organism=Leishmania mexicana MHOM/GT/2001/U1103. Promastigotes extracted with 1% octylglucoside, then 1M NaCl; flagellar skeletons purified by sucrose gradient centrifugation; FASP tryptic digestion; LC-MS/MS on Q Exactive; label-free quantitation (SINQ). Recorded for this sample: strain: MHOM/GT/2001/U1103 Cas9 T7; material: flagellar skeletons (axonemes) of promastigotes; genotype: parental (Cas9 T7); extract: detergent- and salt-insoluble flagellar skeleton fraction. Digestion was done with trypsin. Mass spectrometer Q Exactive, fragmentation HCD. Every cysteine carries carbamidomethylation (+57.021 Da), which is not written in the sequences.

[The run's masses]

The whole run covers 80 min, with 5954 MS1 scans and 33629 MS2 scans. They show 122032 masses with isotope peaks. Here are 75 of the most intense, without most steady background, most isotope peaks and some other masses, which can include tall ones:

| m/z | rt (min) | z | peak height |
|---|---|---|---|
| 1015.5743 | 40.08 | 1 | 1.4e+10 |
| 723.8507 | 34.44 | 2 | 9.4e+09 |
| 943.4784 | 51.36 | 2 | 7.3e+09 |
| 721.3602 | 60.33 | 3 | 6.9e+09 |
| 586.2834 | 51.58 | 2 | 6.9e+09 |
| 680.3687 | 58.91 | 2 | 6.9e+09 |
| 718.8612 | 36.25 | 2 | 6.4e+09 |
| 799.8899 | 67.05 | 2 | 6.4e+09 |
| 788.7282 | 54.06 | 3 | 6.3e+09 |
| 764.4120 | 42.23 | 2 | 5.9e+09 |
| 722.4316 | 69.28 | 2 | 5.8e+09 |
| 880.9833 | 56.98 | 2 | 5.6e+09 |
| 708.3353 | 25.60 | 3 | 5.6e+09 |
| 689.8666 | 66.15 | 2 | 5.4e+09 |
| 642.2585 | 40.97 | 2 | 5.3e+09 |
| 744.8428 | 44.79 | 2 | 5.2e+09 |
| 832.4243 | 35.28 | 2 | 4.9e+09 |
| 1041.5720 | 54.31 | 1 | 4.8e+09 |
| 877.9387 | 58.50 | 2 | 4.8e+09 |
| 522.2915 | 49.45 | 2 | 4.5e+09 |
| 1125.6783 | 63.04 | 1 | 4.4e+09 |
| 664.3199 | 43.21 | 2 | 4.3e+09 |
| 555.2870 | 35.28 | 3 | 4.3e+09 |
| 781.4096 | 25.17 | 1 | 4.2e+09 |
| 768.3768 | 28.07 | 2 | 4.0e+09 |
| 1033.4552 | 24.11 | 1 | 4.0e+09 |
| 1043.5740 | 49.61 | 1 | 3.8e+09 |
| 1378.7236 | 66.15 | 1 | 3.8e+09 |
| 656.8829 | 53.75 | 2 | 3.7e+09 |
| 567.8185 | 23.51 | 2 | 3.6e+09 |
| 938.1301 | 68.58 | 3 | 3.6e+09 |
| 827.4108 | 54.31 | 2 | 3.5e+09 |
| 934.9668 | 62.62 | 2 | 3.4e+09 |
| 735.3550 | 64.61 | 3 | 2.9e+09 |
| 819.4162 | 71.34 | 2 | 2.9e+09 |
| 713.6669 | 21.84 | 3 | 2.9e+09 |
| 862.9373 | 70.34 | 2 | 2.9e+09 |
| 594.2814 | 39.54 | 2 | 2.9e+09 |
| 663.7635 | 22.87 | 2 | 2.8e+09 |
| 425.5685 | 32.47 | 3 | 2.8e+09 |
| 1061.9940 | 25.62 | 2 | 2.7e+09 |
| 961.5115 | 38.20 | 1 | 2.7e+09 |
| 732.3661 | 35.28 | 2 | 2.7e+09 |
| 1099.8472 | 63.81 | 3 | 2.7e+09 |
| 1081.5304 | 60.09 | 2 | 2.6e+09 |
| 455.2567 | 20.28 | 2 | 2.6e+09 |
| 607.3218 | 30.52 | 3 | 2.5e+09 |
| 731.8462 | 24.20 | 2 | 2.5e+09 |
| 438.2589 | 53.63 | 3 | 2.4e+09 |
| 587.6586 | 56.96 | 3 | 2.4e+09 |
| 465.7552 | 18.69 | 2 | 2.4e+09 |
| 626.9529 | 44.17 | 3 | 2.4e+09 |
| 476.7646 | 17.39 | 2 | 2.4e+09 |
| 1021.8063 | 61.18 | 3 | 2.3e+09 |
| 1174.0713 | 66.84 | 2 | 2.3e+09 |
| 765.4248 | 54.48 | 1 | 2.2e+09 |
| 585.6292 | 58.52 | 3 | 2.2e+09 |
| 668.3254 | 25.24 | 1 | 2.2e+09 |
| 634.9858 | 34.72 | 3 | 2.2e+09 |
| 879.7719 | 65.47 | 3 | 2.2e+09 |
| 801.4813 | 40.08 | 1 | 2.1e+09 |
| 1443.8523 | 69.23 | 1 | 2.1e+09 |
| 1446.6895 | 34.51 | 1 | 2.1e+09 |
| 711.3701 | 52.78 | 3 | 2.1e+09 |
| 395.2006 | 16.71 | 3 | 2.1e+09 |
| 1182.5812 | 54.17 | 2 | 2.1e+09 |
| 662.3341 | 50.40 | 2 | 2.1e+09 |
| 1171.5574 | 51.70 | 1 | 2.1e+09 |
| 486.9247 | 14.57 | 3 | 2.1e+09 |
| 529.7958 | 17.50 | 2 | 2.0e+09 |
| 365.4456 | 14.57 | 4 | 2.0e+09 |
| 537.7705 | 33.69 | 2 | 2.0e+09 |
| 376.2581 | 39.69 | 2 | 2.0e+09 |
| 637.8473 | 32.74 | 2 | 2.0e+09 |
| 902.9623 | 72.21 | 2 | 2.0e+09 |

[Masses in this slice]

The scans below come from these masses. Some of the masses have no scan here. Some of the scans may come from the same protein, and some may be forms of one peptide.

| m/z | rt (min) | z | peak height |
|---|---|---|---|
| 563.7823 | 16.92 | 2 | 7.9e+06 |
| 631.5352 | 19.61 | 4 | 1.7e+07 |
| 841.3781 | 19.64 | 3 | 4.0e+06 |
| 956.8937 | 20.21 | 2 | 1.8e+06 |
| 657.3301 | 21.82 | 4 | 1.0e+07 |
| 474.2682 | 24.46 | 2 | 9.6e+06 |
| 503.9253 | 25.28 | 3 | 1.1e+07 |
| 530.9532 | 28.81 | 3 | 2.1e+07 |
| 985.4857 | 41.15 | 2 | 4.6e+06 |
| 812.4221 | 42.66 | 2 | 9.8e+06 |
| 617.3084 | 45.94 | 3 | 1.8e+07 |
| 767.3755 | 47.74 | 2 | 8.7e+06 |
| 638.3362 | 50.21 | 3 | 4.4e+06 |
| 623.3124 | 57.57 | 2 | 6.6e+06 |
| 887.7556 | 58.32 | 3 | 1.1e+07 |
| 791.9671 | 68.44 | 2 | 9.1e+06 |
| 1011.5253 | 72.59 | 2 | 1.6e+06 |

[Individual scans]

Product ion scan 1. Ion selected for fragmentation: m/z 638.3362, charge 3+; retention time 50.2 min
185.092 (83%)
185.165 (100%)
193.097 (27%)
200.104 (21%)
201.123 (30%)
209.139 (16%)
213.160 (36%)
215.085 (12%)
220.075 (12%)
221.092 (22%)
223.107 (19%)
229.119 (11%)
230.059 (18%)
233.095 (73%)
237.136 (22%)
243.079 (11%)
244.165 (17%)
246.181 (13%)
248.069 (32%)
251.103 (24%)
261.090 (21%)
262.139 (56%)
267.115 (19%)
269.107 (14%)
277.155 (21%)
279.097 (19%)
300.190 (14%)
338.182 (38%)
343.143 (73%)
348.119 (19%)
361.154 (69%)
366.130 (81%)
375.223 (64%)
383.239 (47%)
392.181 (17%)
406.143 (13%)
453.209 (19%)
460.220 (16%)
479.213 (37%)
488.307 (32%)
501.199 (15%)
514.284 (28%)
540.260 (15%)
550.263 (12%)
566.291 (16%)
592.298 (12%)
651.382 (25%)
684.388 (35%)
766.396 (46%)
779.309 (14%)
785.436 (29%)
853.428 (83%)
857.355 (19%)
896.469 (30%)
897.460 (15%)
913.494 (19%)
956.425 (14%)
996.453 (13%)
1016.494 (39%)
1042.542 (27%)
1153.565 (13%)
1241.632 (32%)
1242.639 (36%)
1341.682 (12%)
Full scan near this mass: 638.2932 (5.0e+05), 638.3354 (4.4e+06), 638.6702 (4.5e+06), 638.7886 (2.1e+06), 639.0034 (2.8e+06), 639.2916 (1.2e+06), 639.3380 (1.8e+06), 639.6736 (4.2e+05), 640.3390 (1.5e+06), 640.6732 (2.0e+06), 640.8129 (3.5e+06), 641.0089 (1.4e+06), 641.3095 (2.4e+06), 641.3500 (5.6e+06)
Suggested sequence: VLCSLVAQEQTGLMHVK [very strong]
Source protein: Uncharacterized protein (LMXM_34_0670, E9B5U7)
Peak annotations:
| m/z | ion |
|---|---|
| 246.181 | y2 |
| 383.239 | y3 |
| 514.284 | y4 |
| 684.388 | y6 |
| 785.436 | y7 |
| 913.494 | y8 |
| 1042.542 | y9 |
| 1241.632 | y11 |
| 213.160 | b2 |
| 460.220 | b4 |
| 896.469 | y8-NH3 |
| 1153.565 | y10-NH3 |
| 185.165 | a2 |
| 300.190 | internal SLV |
| 343.143 | internal LCS-H2O |
| 361.154 | internal LCS |
| 1242.639 | y11 13C |
Likely interfering peptide: EMYSDYLLDK/2 at m/z 638.79, with b2 261.090, y2 262.139, y3 375.223, y4 488.307, y6 766.396, y7 853.428, y8 1016.494

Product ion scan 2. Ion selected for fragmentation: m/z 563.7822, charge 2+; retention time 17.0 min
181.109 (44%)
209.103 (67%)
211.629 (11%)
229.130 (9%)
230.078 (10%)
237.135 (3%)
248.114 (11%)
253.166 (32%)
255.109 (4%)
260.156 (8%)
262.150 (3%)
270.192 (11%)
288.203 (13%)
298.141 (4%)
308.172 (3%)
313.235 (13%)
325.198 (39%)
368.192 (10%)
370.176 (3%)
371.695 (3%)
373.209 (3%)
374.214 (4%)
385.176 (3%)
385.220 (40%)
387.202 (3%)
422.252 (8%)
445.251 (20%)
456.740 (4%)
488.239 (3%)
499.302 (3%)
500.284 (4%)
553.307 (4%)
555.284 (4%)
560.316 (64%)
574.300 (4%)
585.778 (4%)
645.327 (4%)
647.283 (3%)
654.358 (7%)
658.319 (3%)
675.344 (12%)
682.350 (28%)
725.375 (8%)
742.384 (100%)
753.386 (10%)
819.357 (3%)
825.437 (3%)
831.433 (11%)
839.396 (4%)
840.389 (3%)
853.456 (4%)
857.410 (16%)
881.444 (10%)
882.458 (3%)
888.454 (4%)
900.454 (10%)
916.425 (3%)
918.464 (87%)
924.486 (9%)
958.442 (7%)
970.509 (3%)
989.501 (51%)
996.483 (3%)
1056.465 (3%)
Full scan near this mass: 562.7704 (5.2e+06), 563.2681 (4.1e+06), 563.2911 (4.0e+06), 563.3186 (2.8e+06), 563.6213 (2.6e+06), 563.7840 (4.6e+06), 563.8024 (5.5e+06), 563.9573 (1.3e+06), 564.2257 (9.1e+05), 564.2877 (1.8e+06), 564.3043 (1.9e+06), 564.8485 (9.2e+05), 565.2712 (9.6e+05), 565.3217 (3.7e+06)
Suggested sequence: HASGVDGSQLR [very strong]
Source protein: Uncharacterized protein (LMXM_34_0670, E9B5U7)
Peak annotations:
| m/z | ion |
|---|---|
| 288.203 | y2 |
| 560.316 | y5 |
| 675.344 | y6 |
| 831.433 | y8 |
| 918.464 | y9 |
| 989.501 | y10 |
| 209.103 | b2 |
| 658.319 | y6-NH3 |
| 900.454 | y9-H2O |
| 181.109 | a2 |
Likely interfering peptide: LRDPAEAQAR/2 at m/z 563.80, with b2 270.192, y3 374.214, b3 385.220, y4 445.251, b5 553.307, y6 645.327, b6 682.350, y7 742.384, b7 753.386, y8 857.410, b8 881.444

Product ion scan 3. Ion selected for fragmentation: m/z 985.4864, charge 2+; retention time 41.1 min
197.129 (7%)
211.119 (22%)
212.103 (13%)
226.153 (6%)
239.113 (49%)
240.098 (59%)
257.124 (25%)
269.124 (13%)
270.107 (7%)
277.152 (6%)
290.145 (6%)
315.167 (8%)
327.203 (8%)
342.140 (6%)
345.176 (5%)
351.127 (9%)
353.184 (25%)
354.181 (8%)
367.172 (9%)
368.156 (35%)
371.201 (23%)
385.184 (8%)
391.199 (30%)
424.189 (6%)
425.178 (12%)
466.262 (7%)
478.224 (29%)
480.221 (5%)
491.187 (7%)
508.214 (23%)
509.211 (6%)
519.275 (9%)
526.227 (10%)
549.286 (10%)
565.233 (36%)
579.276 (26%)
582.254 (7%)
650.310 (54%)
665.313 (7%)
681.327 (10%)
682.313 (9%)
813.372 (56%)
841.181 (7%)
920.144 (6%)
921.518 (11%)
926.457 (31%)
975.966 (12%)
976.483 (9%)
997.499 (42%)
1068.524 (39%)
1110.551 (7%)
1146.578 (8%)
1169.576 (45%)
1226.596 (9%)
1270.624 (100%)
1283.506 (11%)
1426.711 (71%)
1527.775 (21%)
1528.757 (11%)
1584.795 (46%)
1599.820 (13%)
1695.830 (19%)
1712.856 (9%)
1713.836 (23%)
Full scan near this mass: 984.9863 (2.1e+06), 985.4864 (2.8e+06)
Suggested sequence: QQQGTGVTTAALYATSTDR via the M+1 peak [very strong]
Source protein: Uncharacterized protein (LMXM_34_0670, E9B5U7)
Peak annotations:
| m/z | ion |
|---|---|
| 290.145 | y2 |
| 391.199 | y3 |
| 478.224 | y4 |
| 579.276 | y5 |
| 650.310 | y6 |
| 813.372 | y7 |
| 926.457 | y8 |
| 997.499 | y9 |
| 1068.524 | y10 |
| 1169.576 | y11 |
| 1270.624 | y12 |
| 1426.711 | y14 |
| 1527.775 | y15 |
| 1584.795 | y16 |
| 1712.856 | y17 |
| 257.124 | b2 |
| 385.184 | b3 |
| 1695.830 | y17-NH3 |
| 239.113 | b2-H2O |
| 240.098 | b2-NH3 |
| 367.172 | b3-H2O |
| 368.156 | b3-NH3 |
| 424.189 | b4-H2O |
| 425.178 | b4-NH3 |
| 526.227 | b5-NH3 |
| 582.254 | b6-H2O |
| 681.327 | b7-H2O |
| 682.313 | b7-NH3 |
| 975.966 | precursor-H2O(2+) |
| 976.483 | precursor-NH3(2+) |
| 277.152 | internal LY |
| 315.167 | internal GTGV |
| 345.176 | internal TTAA |

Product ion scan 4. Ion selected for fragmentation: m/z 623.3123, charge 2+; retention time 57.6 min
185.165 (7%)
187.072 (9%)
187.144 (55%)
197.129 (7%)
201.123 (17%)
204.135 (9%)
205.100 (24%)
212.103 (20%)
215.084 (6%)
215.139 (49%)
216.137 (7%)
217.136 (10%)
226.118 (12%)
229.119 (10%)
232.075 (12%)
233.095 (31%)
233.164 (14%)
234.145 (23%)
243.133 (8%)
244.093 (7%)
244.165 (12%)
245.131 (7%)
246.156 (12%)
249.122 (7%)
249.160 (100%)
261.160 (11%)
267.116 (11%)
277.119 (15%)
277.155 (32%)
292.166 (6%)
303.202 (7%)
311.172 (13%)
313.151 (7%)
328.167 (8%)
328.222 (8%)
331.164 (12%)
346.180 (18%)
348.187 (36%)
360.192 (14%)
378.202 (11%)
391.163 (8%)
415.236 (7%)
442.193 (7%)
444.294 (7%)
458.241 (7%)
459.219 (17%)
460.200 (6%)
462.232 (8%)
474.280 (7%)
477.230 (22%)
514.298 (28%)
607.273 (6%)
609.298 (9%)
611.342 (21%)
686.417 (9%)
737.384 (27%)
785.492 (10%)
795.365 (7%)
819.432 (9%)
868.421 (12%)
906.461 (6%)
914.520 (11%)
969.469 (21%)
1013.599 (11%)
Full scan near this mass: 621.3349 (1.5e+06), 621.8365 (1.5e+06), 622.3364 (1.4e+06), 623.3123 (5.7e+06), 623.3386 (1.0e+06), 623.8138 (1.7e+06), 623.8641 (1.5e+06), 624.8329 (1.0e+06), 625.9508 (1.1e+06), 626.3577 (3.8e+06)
Suggested sequence: YLTMLFENSK [very strong]
Source protein: Uncharacterized protein (LMXM_34_0670, E9B5U7)
Peak annotations:
| m/z | ion |
|---|---|
| 234.145 | y2 |
| 348.187 | y3 |
| 477.230 | y4 |
| 737.384 | y6 |
| 868.421 | y7 |
| 969.469 | y8 |
| 277.155 | b2 |
| 378.202 | b3 |
| 216.137 | y2-H2O |
| 331.164 | y3-NH3 |
| 459.219 | y4-H2O |
| 460.200 | y4-NH3 |
| 607.273 | y5-NH3 |
| 360.192 | b3-H2O |
| 249.160 | a2 |
| 328.167 | internal LTM-H2O |
| 346.180 | internal LTM |
| 391.163 | internal FEN |
Likely interfering peptide: TLLVTGFPNVGK/2 at m/z 623.36, with y2 204.135, b2 215.139, y3 303.202, b3 328.222, y5 514.298, y8 819.432

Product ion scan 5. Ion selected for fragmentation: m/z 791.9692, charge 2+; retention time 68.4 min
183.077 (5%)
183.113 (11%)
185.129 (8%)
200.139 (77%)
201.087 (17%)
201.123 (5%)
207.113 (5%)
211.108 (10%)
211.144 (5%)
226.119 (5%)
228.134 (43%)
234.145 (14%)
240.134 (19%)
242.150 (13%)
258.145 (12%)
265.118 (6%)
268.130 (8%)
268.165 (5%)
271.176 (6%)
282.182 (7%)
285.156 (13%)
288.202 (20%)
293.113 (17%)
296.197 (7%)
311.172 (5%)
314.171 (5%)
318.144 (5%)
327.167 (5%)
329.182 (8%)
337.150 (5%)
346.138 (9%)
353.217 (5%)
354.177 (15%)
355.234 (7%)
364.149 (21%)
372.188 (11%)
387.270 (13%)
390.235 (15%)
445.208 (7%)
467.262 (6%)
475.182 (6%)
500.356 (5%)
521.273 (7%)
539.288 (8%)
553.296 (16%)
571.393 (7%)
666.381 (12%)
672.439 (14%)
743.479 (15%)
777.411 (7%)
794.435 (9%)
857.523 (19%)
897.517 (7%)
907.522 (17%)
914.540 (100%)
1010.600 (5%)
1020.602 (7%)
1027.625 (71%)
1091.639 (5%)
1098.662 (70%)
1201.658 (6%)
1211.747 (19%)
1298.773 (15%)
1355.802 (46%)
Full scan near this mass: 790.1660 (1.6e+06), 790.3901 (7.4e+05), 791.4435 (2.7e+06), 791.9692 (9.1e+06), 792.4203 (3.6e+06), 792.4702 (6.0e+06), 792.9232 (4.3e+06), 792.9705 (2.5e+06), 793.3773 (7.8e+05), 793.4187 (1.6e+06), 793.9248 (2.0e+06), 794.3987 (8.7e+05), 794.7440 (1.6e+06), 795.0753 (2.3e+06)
Suggested sequence: NIGSLALGNATAIVLR [very strong]
Source protein: Uncharacterized protein (LMXM_34_0670, E9B5U7)
Peak annotations:
| m/z | ion |
|---|---|
| 288.202 | y2 |
| 387.270 | y3 |
| 500.356 | y4 |
| 571.393 | y5 |
| 672.439 | y6 |
| 743.479 | y7 |
| 857.523 | y8 |
| 914.540 | y9 |
| 1027.625 | y10 |
| 1098.662 | y11 |
| 1211.747 | y12 |
| 1298.773 | y13 |
| 1355.802 | y14 |
| 228.134 | b2 |
| 285.156 | b3 |
| 372.188 | b4 |
| 271.176 | y2-NH3 |
| 897.517 | y9-NH3 |
| 1010.600 | y10-NH3 |
| 211.108 | b2-NH3 |
| 268.130 | b3-NH3 |
| 354.177 | b4-H2O |
| 467.262 | b5-H2O |
| 200.139 | a2 |
| 183.113 | internal SL-H2O |
| 185.129 | internal LA |
| 201.123 | internal SL |
| 240.134 | internal IGS-H2O |
| 242.150 | internal ALG |
| 258.145 | internal IGS |
| 329.182 | internal GSLA |
| 355.234 | internal LALG |

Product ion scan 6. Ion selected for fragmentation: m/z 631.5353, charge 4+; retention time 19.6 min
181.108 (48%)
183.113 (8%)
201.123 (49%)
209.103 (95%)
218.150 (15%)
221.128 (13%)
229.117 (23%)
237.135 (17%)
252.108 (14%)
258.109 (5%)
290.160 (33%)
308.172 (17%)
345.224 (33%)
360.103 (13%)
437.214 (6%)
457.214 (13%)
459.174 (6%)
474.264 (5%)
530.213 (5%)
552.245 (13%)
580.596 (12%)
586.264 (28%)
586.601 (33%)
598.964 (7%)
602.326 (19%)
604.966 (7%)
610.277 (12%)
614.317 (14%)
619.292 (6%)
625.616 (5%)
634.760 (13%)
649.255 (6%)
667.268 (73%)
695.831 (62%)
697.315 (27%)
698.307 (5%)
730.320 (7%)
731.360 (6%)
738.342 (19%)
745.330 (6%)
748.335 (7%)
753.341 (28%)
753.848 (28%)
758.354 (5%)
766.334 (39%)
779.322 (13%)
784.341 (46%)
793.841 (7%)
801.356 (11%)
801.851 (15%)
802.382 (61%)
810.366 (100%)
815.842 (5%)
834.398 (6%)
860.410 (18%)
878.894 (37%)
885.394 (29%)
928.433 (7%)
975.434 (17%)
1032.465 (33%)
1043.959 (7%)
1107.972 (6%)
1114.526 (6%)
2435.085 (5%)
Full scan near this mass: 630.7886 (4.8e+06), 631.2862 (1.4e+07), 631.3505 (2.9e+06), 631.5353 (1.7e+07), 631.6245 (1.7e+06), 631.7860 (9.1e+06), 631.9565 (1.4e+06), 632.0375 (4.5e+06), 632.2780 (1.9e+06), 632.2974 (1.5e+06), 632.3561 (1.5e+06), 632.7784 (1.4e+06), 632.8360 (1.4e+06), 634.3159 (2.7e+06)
Suggested sequence: HAVEDDVHNDSATRDEEQEGLR via the M+1 peak [very strong]
Source protein: Uncharacterized protein (LMXM_34_0670, E9B5U7)
Peak annotations:
| m/z | ion |
|---|---|
| 345.224 | y3 |
| 474.264 | y4 |
| 602.326 | y5 |
| 731.360 | y6 |
| 860.410 | y7 |
| 975.434 | y8 |
| 695.831 | y12(2+) |
| 753.341 | y13(2+) |
| 810.366 | y14(2+) |
| 878.894 | y15(2+) |
| 586.264 | y15(3+) |
| 928.433 | y16(2+) |
| 619.292 | y16(3+) |
| 1107.972 | y19(2+) |
| 209.103 | b2 |
| 308.172 | b3 |
| 437.214 | b4 |
| 552.245 | b5 |
| 667.268 | b6 |
| 766.334 | b7 |
| 801.356 | y14-H2O(2+) |
| 801.851 | y14-NH3(2+) |
| 290.160 | b3-H2O |
| 649.255 | b6-H2O |
| 748.335 | b7-H2O |
| 885.394 | b8-H2O |
| 181.108 | a2 |
| 738.342 | a7 |
| 201.123 | internal VE-CO |
| 229.117 | internal VE |
| 237.135 | internal VH |
| 252.108 | internal HN |
| 258.109 | internal EQ |
| 360.103 | internal EDD |
| 459.174 | internal VEDD |
| 586.601 | y15(3+) 13C |
| 753.848 | y13(2+) 13C |

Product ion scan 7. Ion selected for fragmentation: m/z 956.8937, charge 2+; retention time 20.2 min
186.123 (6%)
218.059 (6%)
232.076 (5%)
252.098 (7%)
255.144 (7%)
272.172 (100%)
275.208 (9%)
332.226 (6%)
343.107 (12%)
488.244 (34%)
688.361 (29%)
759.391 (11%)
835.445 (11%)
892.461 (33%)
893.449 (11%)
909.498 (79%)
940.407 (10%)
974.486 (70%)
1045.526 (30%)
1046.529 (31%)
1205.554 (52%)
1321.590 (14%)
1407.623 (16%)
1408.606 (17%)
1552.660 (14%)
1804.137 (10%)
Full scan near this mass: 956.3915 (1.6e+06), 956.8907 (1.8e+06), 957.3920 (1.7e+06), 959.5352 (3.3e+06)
Suggested sequence: EACGSSDCAGGTATVSEPR via the M+1 peak [strong]
Source protein: Uncharacterized protein (LMXM_34_0670, E9B5U7)
Peak annotations:
| m/z | ion |
|---|---|
| 272.172 | y2 |
| 488.244 | y4 |
| 688.361 | y6 |
| 759.391 | y7 |
| 974.486 | y10 |
| 1045.526 | y11 |
| 1205.554 | y12 |
| 1407.623 | y14 |
| 255.144 | y2-NH3 |
| 343.107 | b3-H2O |
| 218.059 | internal CG |
| 232.076 | internal AC |
| 1046.529 | y11 13C |

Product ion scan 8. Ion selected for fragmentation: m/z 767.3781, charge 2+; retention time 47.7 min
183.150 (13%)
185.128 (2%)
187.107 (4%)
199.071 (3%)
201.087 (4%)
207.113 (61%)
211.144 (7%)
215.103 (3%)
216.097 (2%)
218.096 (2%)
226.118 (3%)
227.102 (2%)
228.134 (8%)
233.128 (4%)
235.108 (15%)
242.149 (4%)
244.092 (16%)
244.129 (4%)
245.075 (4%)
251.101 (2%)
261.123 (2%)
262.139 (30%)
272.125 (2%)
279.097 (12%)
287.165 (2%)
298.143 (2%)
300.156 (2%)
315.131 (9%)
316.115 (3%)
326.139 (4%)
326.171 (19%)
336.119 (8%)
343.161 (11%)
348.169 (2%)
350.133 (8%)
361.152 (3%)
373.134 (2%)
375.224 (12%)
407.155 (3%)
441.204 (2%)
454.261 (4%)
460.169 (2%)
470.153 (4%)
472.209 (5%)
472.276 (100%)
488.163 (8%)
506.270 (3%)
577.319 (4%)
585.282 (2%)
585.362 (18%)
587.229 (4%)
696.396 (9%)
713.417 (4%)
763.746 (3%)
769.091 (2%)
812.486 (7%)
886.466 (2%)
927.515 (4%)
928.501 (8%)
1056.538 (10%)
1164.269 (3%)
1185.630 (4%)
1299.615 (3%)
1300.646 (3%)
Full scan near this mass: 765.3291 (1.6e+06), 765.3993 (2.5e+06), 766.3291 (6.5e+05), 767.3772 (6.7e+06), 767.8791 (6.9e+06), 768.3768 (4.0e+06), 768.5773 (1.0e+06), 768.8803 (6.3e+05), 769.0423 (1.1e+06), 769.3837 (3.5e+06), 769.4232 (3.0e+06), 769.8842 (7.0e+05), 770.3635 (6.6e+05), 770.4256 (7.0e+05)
Suggested sequence: AYDGAEDVQLPLDK [very strong]
Source protein: Uncharacterized protein (LMXM_34_0670, E9B5U7)
Peak annotations:
| m/z | ion |
|---|---|
| 262.139 | y2 |
| 375.224 | y3 |
| 472.276 | y4 |
| 585.362 | y5 |
| 713.417 | y6 |
| 812.486 | y7 |
| 927.515 | y8 |
| 235.108 | b2 |
| 350.133 | b3 |
| 407.155 | b4 |
| 244.129 | y2-H2O |
| 454.261 | y4-H2O |
| 696.396 | y6-NH3 |
| 207.113 | a2 |
| 183.150 | internal LP-CO |
| 187.107 | internal DV-CO |
| 201.087 | internal AE |
| 211.144 | internal LP |
| 215.103 | internal DV |
| 228.134 | internal VQ |
| 242.149 | internal QL |
| 244.092 | internal DGA |
| 245.075 | internal ED |
| 251.101 | internal YD-CO |
| 279.097 | internal YD |
| 316.115 | internal AED |
| 326.171 | internal PLD |
| 336.119 | internal YDG |
| 343.161 | internal DVQ |
| 373.134 | internal DGAE |

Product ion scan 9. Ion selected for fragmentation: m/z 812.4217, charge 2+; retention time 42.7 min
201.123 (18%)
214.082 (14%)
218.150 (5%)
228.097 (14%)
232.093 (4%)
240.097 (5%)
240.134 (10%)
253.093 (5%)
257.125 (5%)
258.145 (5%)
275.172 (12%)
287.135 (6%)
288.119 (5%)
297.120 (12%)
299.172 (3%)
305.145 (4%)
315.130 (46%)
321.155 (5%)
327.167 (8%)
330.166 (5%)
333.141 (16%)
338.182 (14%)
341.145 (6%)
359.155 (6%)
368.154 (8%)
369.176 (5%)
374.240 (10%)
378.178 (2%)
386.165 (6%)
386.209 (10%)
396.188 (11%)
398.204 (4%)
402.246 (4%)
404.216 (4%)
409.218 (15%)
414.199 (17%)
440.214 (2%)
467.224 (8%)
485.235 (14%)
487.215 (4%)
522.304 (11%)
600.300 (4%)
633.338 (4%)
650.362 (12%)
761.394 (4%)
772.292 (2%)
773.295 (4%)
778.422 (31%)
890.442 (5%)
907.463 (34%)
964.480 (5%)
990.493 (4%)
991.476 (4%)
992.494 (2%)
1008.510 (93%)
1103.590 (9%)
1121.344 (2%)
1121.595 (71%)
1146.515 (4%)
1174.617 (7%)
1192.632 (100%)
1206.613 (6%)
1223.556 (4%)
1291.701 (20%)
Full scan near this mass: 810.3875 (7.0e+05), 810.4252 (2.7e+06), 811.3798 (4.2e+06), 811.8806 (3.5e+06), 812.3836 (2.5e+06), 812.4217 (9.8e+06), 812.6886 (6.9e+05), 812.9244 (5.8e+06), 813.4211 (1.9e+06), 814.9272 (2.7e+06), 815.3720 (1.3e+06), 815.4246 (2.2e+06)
Suggested sequence: SSGTVALTEQQLAYR [very strong]
Source protein: Uncharacterized protein (LMXM_34_0670, E9B5U7)
Peak annotations:
| m/z | ion |
|---|---|
| 338.182 | y2 |
| 409.218 | y3 |
| 522.304 | y4 |
| 650.362 | y5 |
| 778.422 | y6 |
| 907.463 | y7 |
| 1008.510 | y8 |
| 1121.595 | y9 |
| 1192.632 | y10 |
| 1291.701 | y11 |
| 232.093 | b3 |
| 333.141 | b4 |
| 321.155 | y2-NH3 |
| 633.338 | y5-NH3 |
| 761.394 | y6-NH3 |
| 890.442 | y7-NH3 |
| 990.493 | y8-H2O |
| 991.476 | y8-NH3 |
| 1103.590 | y9-H2O |
| 1174.617 | y10-H2O |
| 214.082 | b3-H2O |
| 315.130 | b4-H2O |
| 414.199 | b5-H2O |
| 485.235 | b6-H2O |
| 305.145 | a4 |
| 201.123 | internal TV |
| 240.134 | internal GTV-H2O |
| 257.125 | internal QQ |
| 258.145 | internal GTV |
| 341.145 | internal TEQ-H2O |
| 359.155 | internal TEQ |
| 368.154 | internal EQQ-H2O |
| 386.165 | internal EQQ |
| 487.215 | internal TEQQ |

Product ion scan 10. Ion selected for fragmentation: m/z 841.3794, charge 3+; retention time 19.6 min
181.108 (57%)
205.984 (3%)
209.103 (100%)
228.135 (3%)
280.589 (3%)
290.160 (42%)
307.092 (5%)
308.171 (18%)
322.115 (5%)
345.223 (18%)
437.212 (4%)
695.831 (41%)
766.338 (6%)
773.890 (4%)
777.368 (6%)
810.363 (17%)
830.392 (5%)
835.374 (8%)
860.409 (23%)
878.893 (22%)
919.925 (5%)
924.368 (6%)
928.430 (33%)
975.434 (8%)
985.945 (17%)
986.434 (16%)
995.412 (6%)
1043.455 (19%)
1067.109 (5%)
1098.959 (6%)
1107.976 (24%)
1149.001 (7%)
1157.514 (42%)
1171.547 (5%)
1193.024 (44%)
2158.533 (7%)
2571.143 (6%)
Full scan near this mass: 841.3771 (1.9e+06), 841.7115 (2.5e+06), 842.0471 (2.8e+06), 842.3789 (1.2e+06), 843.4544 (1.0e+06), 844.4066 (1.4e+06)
Suggested sequence: HAVEDDVHNDSATRDEEQEGLR [very strong]
Source protein: Uncharacterized protein (LMXM_34_0670, E9B5U7)
Peak annotations:
| m/z | ion |
|---|---|
| 345.223 | y3 |
| 860.409 | y7 |
| 975.434 | y8 |
| 695.831 | y12(2+) |
| 810.363 | y14(2+) |
| 878.893 | y15(2+) |
| 928.430 | y16(2+) |
| 985.945 | y17(2+) |
| 1043.455 | y18(2+) |
| 1107.976 | y19(2+) |
| 1157.514 | y20(2+) |
| 1193.024 | y21(2+) |
| 209.103 | b2 |
| 308.171 | b3 |
| 437.212 | b4 |
| 766.338 | b7 |
| 919.925 | y16-NH3(2+) |
| 1098.959 | y19-H2O(2+) |
| 1149.001 | y20-NH3(2+) |
| 290.160 | b3-H2O |
| 181.108 | a2 |
| 835.374 | precursor-H2O(3+) |

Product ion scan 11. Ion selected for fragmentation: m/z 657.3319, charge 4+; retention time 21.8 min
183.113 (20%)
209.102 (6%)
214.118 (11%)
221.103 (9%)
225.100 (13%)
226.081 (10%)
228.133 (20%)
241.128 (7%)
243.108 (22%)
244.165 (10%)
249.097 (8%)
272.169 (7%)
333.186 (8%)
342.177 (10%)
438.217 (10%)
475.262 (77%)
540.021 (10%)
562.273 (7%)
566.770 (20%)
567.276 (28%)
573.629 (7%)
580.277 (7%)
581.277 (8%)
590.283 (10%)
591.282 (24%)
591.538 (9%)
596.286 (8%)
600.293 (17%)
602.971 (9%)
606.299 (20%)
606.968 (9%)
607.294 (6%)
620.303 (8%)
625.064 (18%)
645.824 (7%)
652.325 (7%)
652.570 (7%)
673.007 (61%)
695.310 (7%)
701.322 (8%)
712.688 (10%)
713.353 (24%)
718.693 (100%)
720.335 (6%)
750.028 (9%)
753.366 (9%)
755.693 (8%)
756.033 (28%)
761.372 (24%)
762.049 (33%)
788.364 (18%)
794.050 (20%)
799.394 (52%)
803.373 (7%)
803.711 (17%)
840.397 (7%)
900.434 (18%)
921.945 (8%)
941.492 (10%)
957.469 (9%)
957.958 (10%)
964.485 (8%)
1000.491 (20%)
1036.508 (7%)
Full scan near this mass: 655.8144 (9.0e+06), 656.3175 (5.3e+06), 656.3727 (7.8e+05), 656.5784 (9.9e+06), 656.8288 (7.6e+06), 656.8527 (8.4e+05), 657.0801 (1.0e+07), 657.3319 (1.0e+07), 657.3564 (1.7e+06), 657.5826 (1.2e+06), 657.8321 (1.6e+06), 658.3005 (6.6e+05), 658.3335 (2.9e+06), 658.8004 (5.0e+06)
Suggested sequence: GAVNQHSITAVRQEQEREDAASAR via the M+3 peak [strong]
Source protein: Uncharacterized protein (LMXM_34_0670, E9B5U7)
Peak annotations:
| m/z | ion |
|---|---|
| 333.186 | y3 |
| 475.262 | y5 |
| 590.283 | y6 |
| 438.217 | y8(2+) |
| 566.770 | y10(2+) |
| 695.310 | y12(2+) |
| 606.299 | y16(3+) |
| 673.007 | y18(3+) |
| 718.693 | y19(3+) |
| 761.372 | y20(3+) |
| 799.394 | y21(3+) |
| 228.133 | b3 |
| 342.177 | b4 |
| 607.294 | b6 |
| 701.322 | y7-H2O |
| 900.434 | y16-NH3(2+) |
| 1000.491 | y18-NH3(2+) |
| 652.325 | precursor-NH3(4+) |
| 214.118 | internal VN |
| 225.100 | internal HS |
| 243.108 | internal NQ |
| 567.276 | y10(2+) 13C |
| 591.282 | y6 13C |
| 652.570 | precursor-NH3(4+) 13C |

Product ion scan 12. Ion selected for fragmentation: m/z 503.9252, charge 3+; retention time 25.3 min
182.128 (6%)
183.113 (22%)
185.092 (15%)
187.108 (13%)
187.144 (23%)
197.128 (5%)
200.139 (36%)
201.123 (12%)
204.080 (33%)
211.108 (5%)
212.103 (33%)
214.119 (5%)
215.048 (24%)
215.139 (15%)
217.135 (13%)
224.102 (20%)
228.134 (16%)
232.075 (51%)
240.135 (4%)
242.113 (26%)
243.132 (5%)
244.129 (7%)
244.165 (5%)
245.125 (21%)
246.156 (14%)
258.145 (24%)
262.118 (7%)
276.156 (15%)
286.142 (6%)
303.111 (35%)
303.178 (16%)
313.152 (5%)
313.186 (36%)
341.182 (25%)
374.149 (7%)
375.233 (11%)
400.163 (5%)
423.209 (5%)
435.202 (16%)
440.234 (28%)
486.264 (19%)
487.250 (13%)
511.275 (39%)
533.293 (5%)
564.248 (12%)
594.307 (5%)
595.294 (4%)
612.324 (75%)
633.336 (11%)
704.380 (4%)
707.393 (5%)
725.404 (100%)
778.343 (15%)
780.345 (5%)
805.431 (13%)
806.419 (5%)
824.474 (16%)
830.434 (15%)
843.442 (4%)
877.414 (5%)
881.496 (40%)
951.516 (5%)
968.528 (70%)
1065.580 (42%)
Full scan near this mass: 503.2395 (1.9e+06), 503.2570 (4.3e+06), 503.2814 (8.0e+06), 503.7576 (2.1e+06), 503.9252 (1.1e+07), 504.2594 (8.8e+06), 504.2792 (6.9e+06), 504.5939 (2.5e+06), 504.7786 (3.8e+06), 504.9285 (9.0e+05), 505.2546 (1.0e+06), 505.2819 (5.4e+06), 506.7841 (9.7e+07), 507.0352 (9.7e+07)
Suggested sequence: ACAAAPSGVLTAHQR [very strong]
Source protein: Uncharacterized protein (LMXM_34_0670, E9B5U7)
Peak annotations:
| m/z | ion |
|---|---|
| 303.178 | y2 |
| 440.234 | y3 |
| 511.275 | y4 |
| 612.324 | y5 |
| 725.404 | y6 |
| 824.474 | y7 |
| 881.496 | y8 |
| 968.528 | y9 |
| 1065.580 | y10 |
| 533.293 | y10(2+) |
| 232.075 | b2 |
| 303.111 | b3 |
| 374.149 | b4 |
| 423.209 | y3-NH3 |
| 594.307 | y5-H2O |
| 595.294 | y5-NH3 |
| 707.393 | y6-H2O |
| 204.080 | a2 |
| 185.092 | internal PS |
| 187.144 | internal LT-CO |
| 197.128 | internal LT-H2O |
| 214.119 | internal AAA |
| 215.139 | internal LT |
| 224.102 | internal PSG-H2O |
| 240.135 | internal AAP |
| 242.113 | internal PSG |
| 244.129 | internal SGV |
| 313.152 | internal APSG |
| 341.182 | internal PSGV |

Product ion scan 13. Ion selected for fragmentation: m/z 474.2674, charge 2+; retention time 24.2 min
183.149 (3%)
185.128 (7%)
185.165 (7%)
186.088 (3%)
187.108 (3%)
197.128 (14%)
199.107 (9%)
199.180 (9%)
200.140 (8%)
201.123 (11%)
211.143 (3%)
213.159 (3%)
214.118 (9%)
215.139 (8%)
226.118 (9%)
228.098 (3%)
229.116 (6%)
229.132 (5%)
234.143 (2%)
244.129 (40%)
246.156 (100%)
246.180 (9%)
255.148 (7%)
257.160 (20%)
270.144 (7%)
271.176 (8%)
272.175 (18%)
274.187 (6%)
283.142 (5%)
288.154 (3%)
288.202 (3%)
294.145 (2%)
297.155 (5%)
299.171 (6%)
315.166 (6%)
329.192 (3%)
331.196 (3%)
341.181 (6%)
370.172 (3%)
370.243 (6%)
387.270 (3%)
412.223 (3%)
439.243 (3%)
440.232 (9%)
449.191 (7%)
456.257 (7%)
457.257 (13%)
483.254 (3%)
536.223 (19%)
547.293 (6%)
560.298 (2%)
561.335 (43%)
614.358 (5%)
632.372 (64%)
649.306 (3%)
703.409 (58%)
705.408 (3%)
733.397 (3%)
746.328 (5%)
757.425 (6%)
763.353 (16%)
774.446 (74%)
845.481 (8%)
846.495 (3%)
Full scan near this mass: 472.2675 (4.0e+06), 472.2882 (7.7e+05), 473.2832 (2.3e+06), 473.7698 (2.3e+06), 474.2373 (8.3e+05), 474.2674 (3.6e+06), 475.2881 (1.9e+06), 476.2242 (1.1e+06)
Suggested sequence: TAAAASSLVR via the M+1 peak [strong]
Source protein: Uncharacterized protein (LMXM_34_0670, E9B5U7)
Peak annotations:
| m/z | ion |
|---|---|
| 274.187 | y2 |
| 387.270 | y3 |
| 561.335 | y5 |
| 632.372 | y6 |
| 703.409 | y7 |
| 774.446 | y8 |
| 845.481 | y9 |
| 244.129 | b3 |
| 315.166 | b4 |
| 257.160 | y2-NH3 |
| 370.243 | y3-NH3 |
| 614.358 | y6-H2O |
| 757.425 | y8-NH3 |
| 226.118 | b3-H2O |
| 297.155 | b4-H2O |
| 185.165 | internal LV-CO |
| 201.123 | internal SL |
| 213.159 | internal LV |
| 214.118 | internal AAA |
| 270.144 | internal SSL-H2O |
| 288.154 | internal SSL |

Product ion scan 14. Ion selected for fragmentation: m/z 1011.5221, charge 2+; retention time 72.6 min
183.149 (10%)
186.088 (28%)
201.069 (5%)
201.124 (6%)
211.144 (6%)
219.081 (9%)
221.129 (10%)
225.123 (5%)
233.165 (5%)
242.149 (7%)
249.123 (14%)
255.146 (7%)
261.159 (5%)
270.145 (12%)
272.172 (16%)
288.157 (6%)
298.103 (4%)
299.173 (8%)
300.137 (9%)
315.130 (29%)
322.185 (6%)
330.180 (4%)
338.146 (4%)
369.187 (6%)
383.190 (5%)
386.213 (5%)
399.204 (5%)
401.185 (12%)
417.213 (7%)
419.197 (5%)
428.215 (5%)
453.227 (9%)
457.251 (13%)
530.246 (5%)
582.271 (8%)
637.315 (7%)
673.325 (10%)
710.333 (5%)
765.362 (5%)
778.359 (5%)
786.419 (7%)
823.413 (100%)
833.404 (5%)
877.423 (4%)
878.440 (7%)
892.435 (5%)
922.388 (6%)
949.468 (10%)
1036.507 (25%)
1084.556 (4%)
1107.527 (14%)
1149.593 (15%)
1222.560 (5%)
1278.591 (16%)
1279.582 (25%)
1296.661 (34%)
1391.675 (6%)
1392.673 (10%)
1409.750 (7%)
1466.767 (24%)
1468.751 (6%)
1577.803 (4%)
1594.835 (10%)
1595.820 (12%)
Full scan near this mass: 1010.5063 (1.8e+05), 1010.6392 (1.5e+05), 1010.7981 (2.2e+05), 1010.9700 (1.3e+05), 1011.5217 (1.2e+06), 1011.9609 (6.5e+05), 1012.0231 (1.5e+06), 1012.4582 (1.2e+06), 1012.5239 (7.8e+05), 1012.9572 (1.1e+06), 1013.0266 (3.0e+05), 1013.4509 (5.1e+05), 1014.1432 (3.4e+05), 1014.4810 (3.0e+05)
Suggested sequence: NAELQGIFLSYLSEANPR [very strong]
Source protein: Uncharacterized protein (LMXM_34_0670, E9B5U7)
Peak annotations:
| m/z | ion |
|---|---|
| 272.172 | y2 |
| 386.213 | y3 |
| 457.251 | y4 |
| 673.325 | y6 |
| 786.419 | y7 |
| 949.468 | y8 |
| 1036.507 | y9 |
| 1149.593 | y10 |
| 1296.661 | y11 |
| 1409.750 | y12 |
| 1466.767 | y13 |
| 1594.835 | y14 |
| 186.088 | b2 |
| 315.130 | b3 |
| 428.215 | b4 |
| 255.146 | y2-NH3 |
| 369.187 | y3-NH3 |
| 1577.803 | y14-NH3 |
| 298.103 | b3-NH3 |
| 299.173 | internal LQG |

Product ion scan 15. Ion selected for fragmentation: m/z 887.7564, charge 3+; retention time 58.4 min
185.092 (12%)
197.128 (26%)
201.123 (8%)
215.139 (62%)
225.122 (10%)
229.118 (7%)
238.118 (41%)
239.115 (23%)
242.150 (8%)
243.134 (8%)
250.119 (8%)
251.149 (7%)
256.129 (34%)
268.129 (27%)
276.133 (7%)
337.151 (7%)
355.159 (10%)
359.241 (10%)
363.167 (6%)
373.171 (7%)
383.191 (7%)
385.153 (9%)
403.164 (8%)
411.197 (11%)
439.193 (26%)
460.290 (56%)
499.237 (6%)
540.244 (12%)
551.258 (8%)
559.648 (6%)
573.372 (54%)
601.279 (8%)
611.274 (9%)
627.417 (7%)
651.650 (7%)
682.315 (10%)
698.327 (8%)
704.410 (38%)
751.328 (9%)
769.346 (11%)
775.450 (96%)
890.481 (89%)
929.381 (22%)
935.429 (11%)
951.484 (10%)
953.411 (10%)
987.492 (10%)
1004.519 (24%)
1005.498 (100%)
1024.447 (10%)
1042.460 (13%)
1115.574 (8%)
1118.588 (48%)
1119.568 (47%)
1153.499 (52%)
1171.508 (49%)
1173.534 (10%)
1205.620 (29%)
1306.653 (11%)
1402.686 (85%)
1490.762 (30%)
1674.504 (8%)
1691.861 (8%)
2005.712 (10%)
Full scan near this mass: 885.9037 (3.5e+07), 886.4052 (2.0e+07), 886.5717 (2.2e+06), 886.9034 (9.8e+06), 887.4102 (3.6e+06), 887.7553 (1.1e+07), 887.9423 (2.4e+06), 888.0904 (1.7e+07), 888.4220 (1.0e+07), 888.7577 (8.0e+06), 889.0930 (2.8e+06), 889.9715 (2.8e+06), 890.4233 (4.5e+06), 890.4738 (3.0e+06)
Suggested sequence: ELCSAATHTAEPSTSLDDAMITALR [very strong]
Source protein: Uncharacterized protein (LMXM_34_0670, E9B5U7)
Peak annotations:
| m/z | ion |
|---|---|
| 359.241 | y3 |
| 460.290 | y4 |
| 573.372 | y5 |
| 704.410 | y6 |
| 775.450 | y7 |
| 890.481 | y8 |
| 1005.498 | y9 |
| 1118.588 | y10 |
| 1205.620 | y11 |
| 1306.653 | y12 |
| 1490.762 | y14 |
| 243.134 | b2 |
| 403.164 | b3 |
| 1042.460 | b10 |
| 1171.508 | b11 |
| 987.492 | y9-H2O |
| 225.122 | b2-H2O |
| 385.153 | b3-H2O |
| 953.411 | b9-H2O |
| 1024.447 | b10-H2O |
| 1153.499 | b11-H2O |
| 215.139 | a2 |
| 185.092 | internal PS |
| 201.123 | internal SL |
| 229.118 | internal LD |
| 239.115 | internal TH |
| 373.171 | internal PSTS |
| 411.197 | internal ATHT |
| 439.193 | internal HTAE |
| 601.279 | internal PSTSLD |

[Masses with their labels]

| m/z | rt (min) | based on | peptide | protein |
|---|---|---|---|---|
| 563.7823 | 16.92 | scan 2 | HASGVDGSQLR | Uncharacterized protein (E9B5U7) |
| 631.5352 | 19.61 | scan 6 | HAVEDDVHNDSATRDEEQEGLR via the M+1 peak | Uncharacterized protein (E9B5U7) |
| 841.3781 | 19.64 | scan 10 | HAVEDDVHNDSATRDEEQEGLR | Uncharacterized protein (E9B5U7) |
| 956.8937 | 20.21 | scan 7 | EACGSSDCAGGTATVSEPR via the M+1 peak | Uncharacterized protein (E9B5U7) |
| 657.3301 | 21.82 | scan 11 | GAVNQHSITAVRQEQEREDAASAR via the M+3 peak | Uncharacterized protein (E9B5U7) |
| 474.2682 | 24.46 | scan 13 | TAAAASSLVR via the M+1 peak | Uncharacterized protein (E9B5U7) |
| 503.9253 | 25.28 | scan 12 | ACAAAPSGVLTAHQR | Uncharacterized protein (E9B5U7) |
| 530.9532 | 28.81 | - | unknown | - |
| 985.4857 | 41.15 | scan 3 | QQQGTGVTTAALYATSTDR via the M+1 peak | Uncharacterized protein (E9B5U7) |
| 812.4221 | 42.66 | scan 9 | SSGTVALTEQQLAYR | Uncharacterized protein (E9B5U7) |
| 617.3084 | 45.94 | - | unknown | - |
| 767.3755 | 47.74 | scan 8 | AYDGAEDVQLPLDK | Uncharacterized protein (E9B5U7) |
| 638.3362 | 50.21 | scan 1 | VLCSLVAQEQTGLMHVK | Uncharacterized protein (E9B5U7) |
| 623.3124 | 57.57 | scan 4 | YLTMLFENSK | Uncharacterized protein (E9B5U7) |
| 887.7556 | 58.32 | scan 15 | ELCSAATHTAEPSTSLDDAMITALR | Uncharacterized protein (E9B5U7) |
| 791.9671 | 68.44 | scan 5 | NIGSLALGNATAIVLR | Uncharacterized protein (E9B5U7) |
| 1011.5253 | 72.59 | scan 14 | NAELQGIFLSYLSEANPR | Uncharacterized protein (E9B5U7) |

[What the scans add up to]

- Scans 1, 2, 3, 4, 5, 6, 7, 8, 9, 10, 11, 12, 13, 14 and 15: 14 peptides of Uncharacterized protein (LMXM_34_0670, E9B5U7). These scans cover residues 476-491, 811-835, 982-991, 1035-1056, 1301-1317, 1504-1522, 1565-1575, 1587-1601, 1616-1633, 1804-1822, 1980-1989, 2409-2422, 2473-2487 and 2745-2768 of its 4170 residues.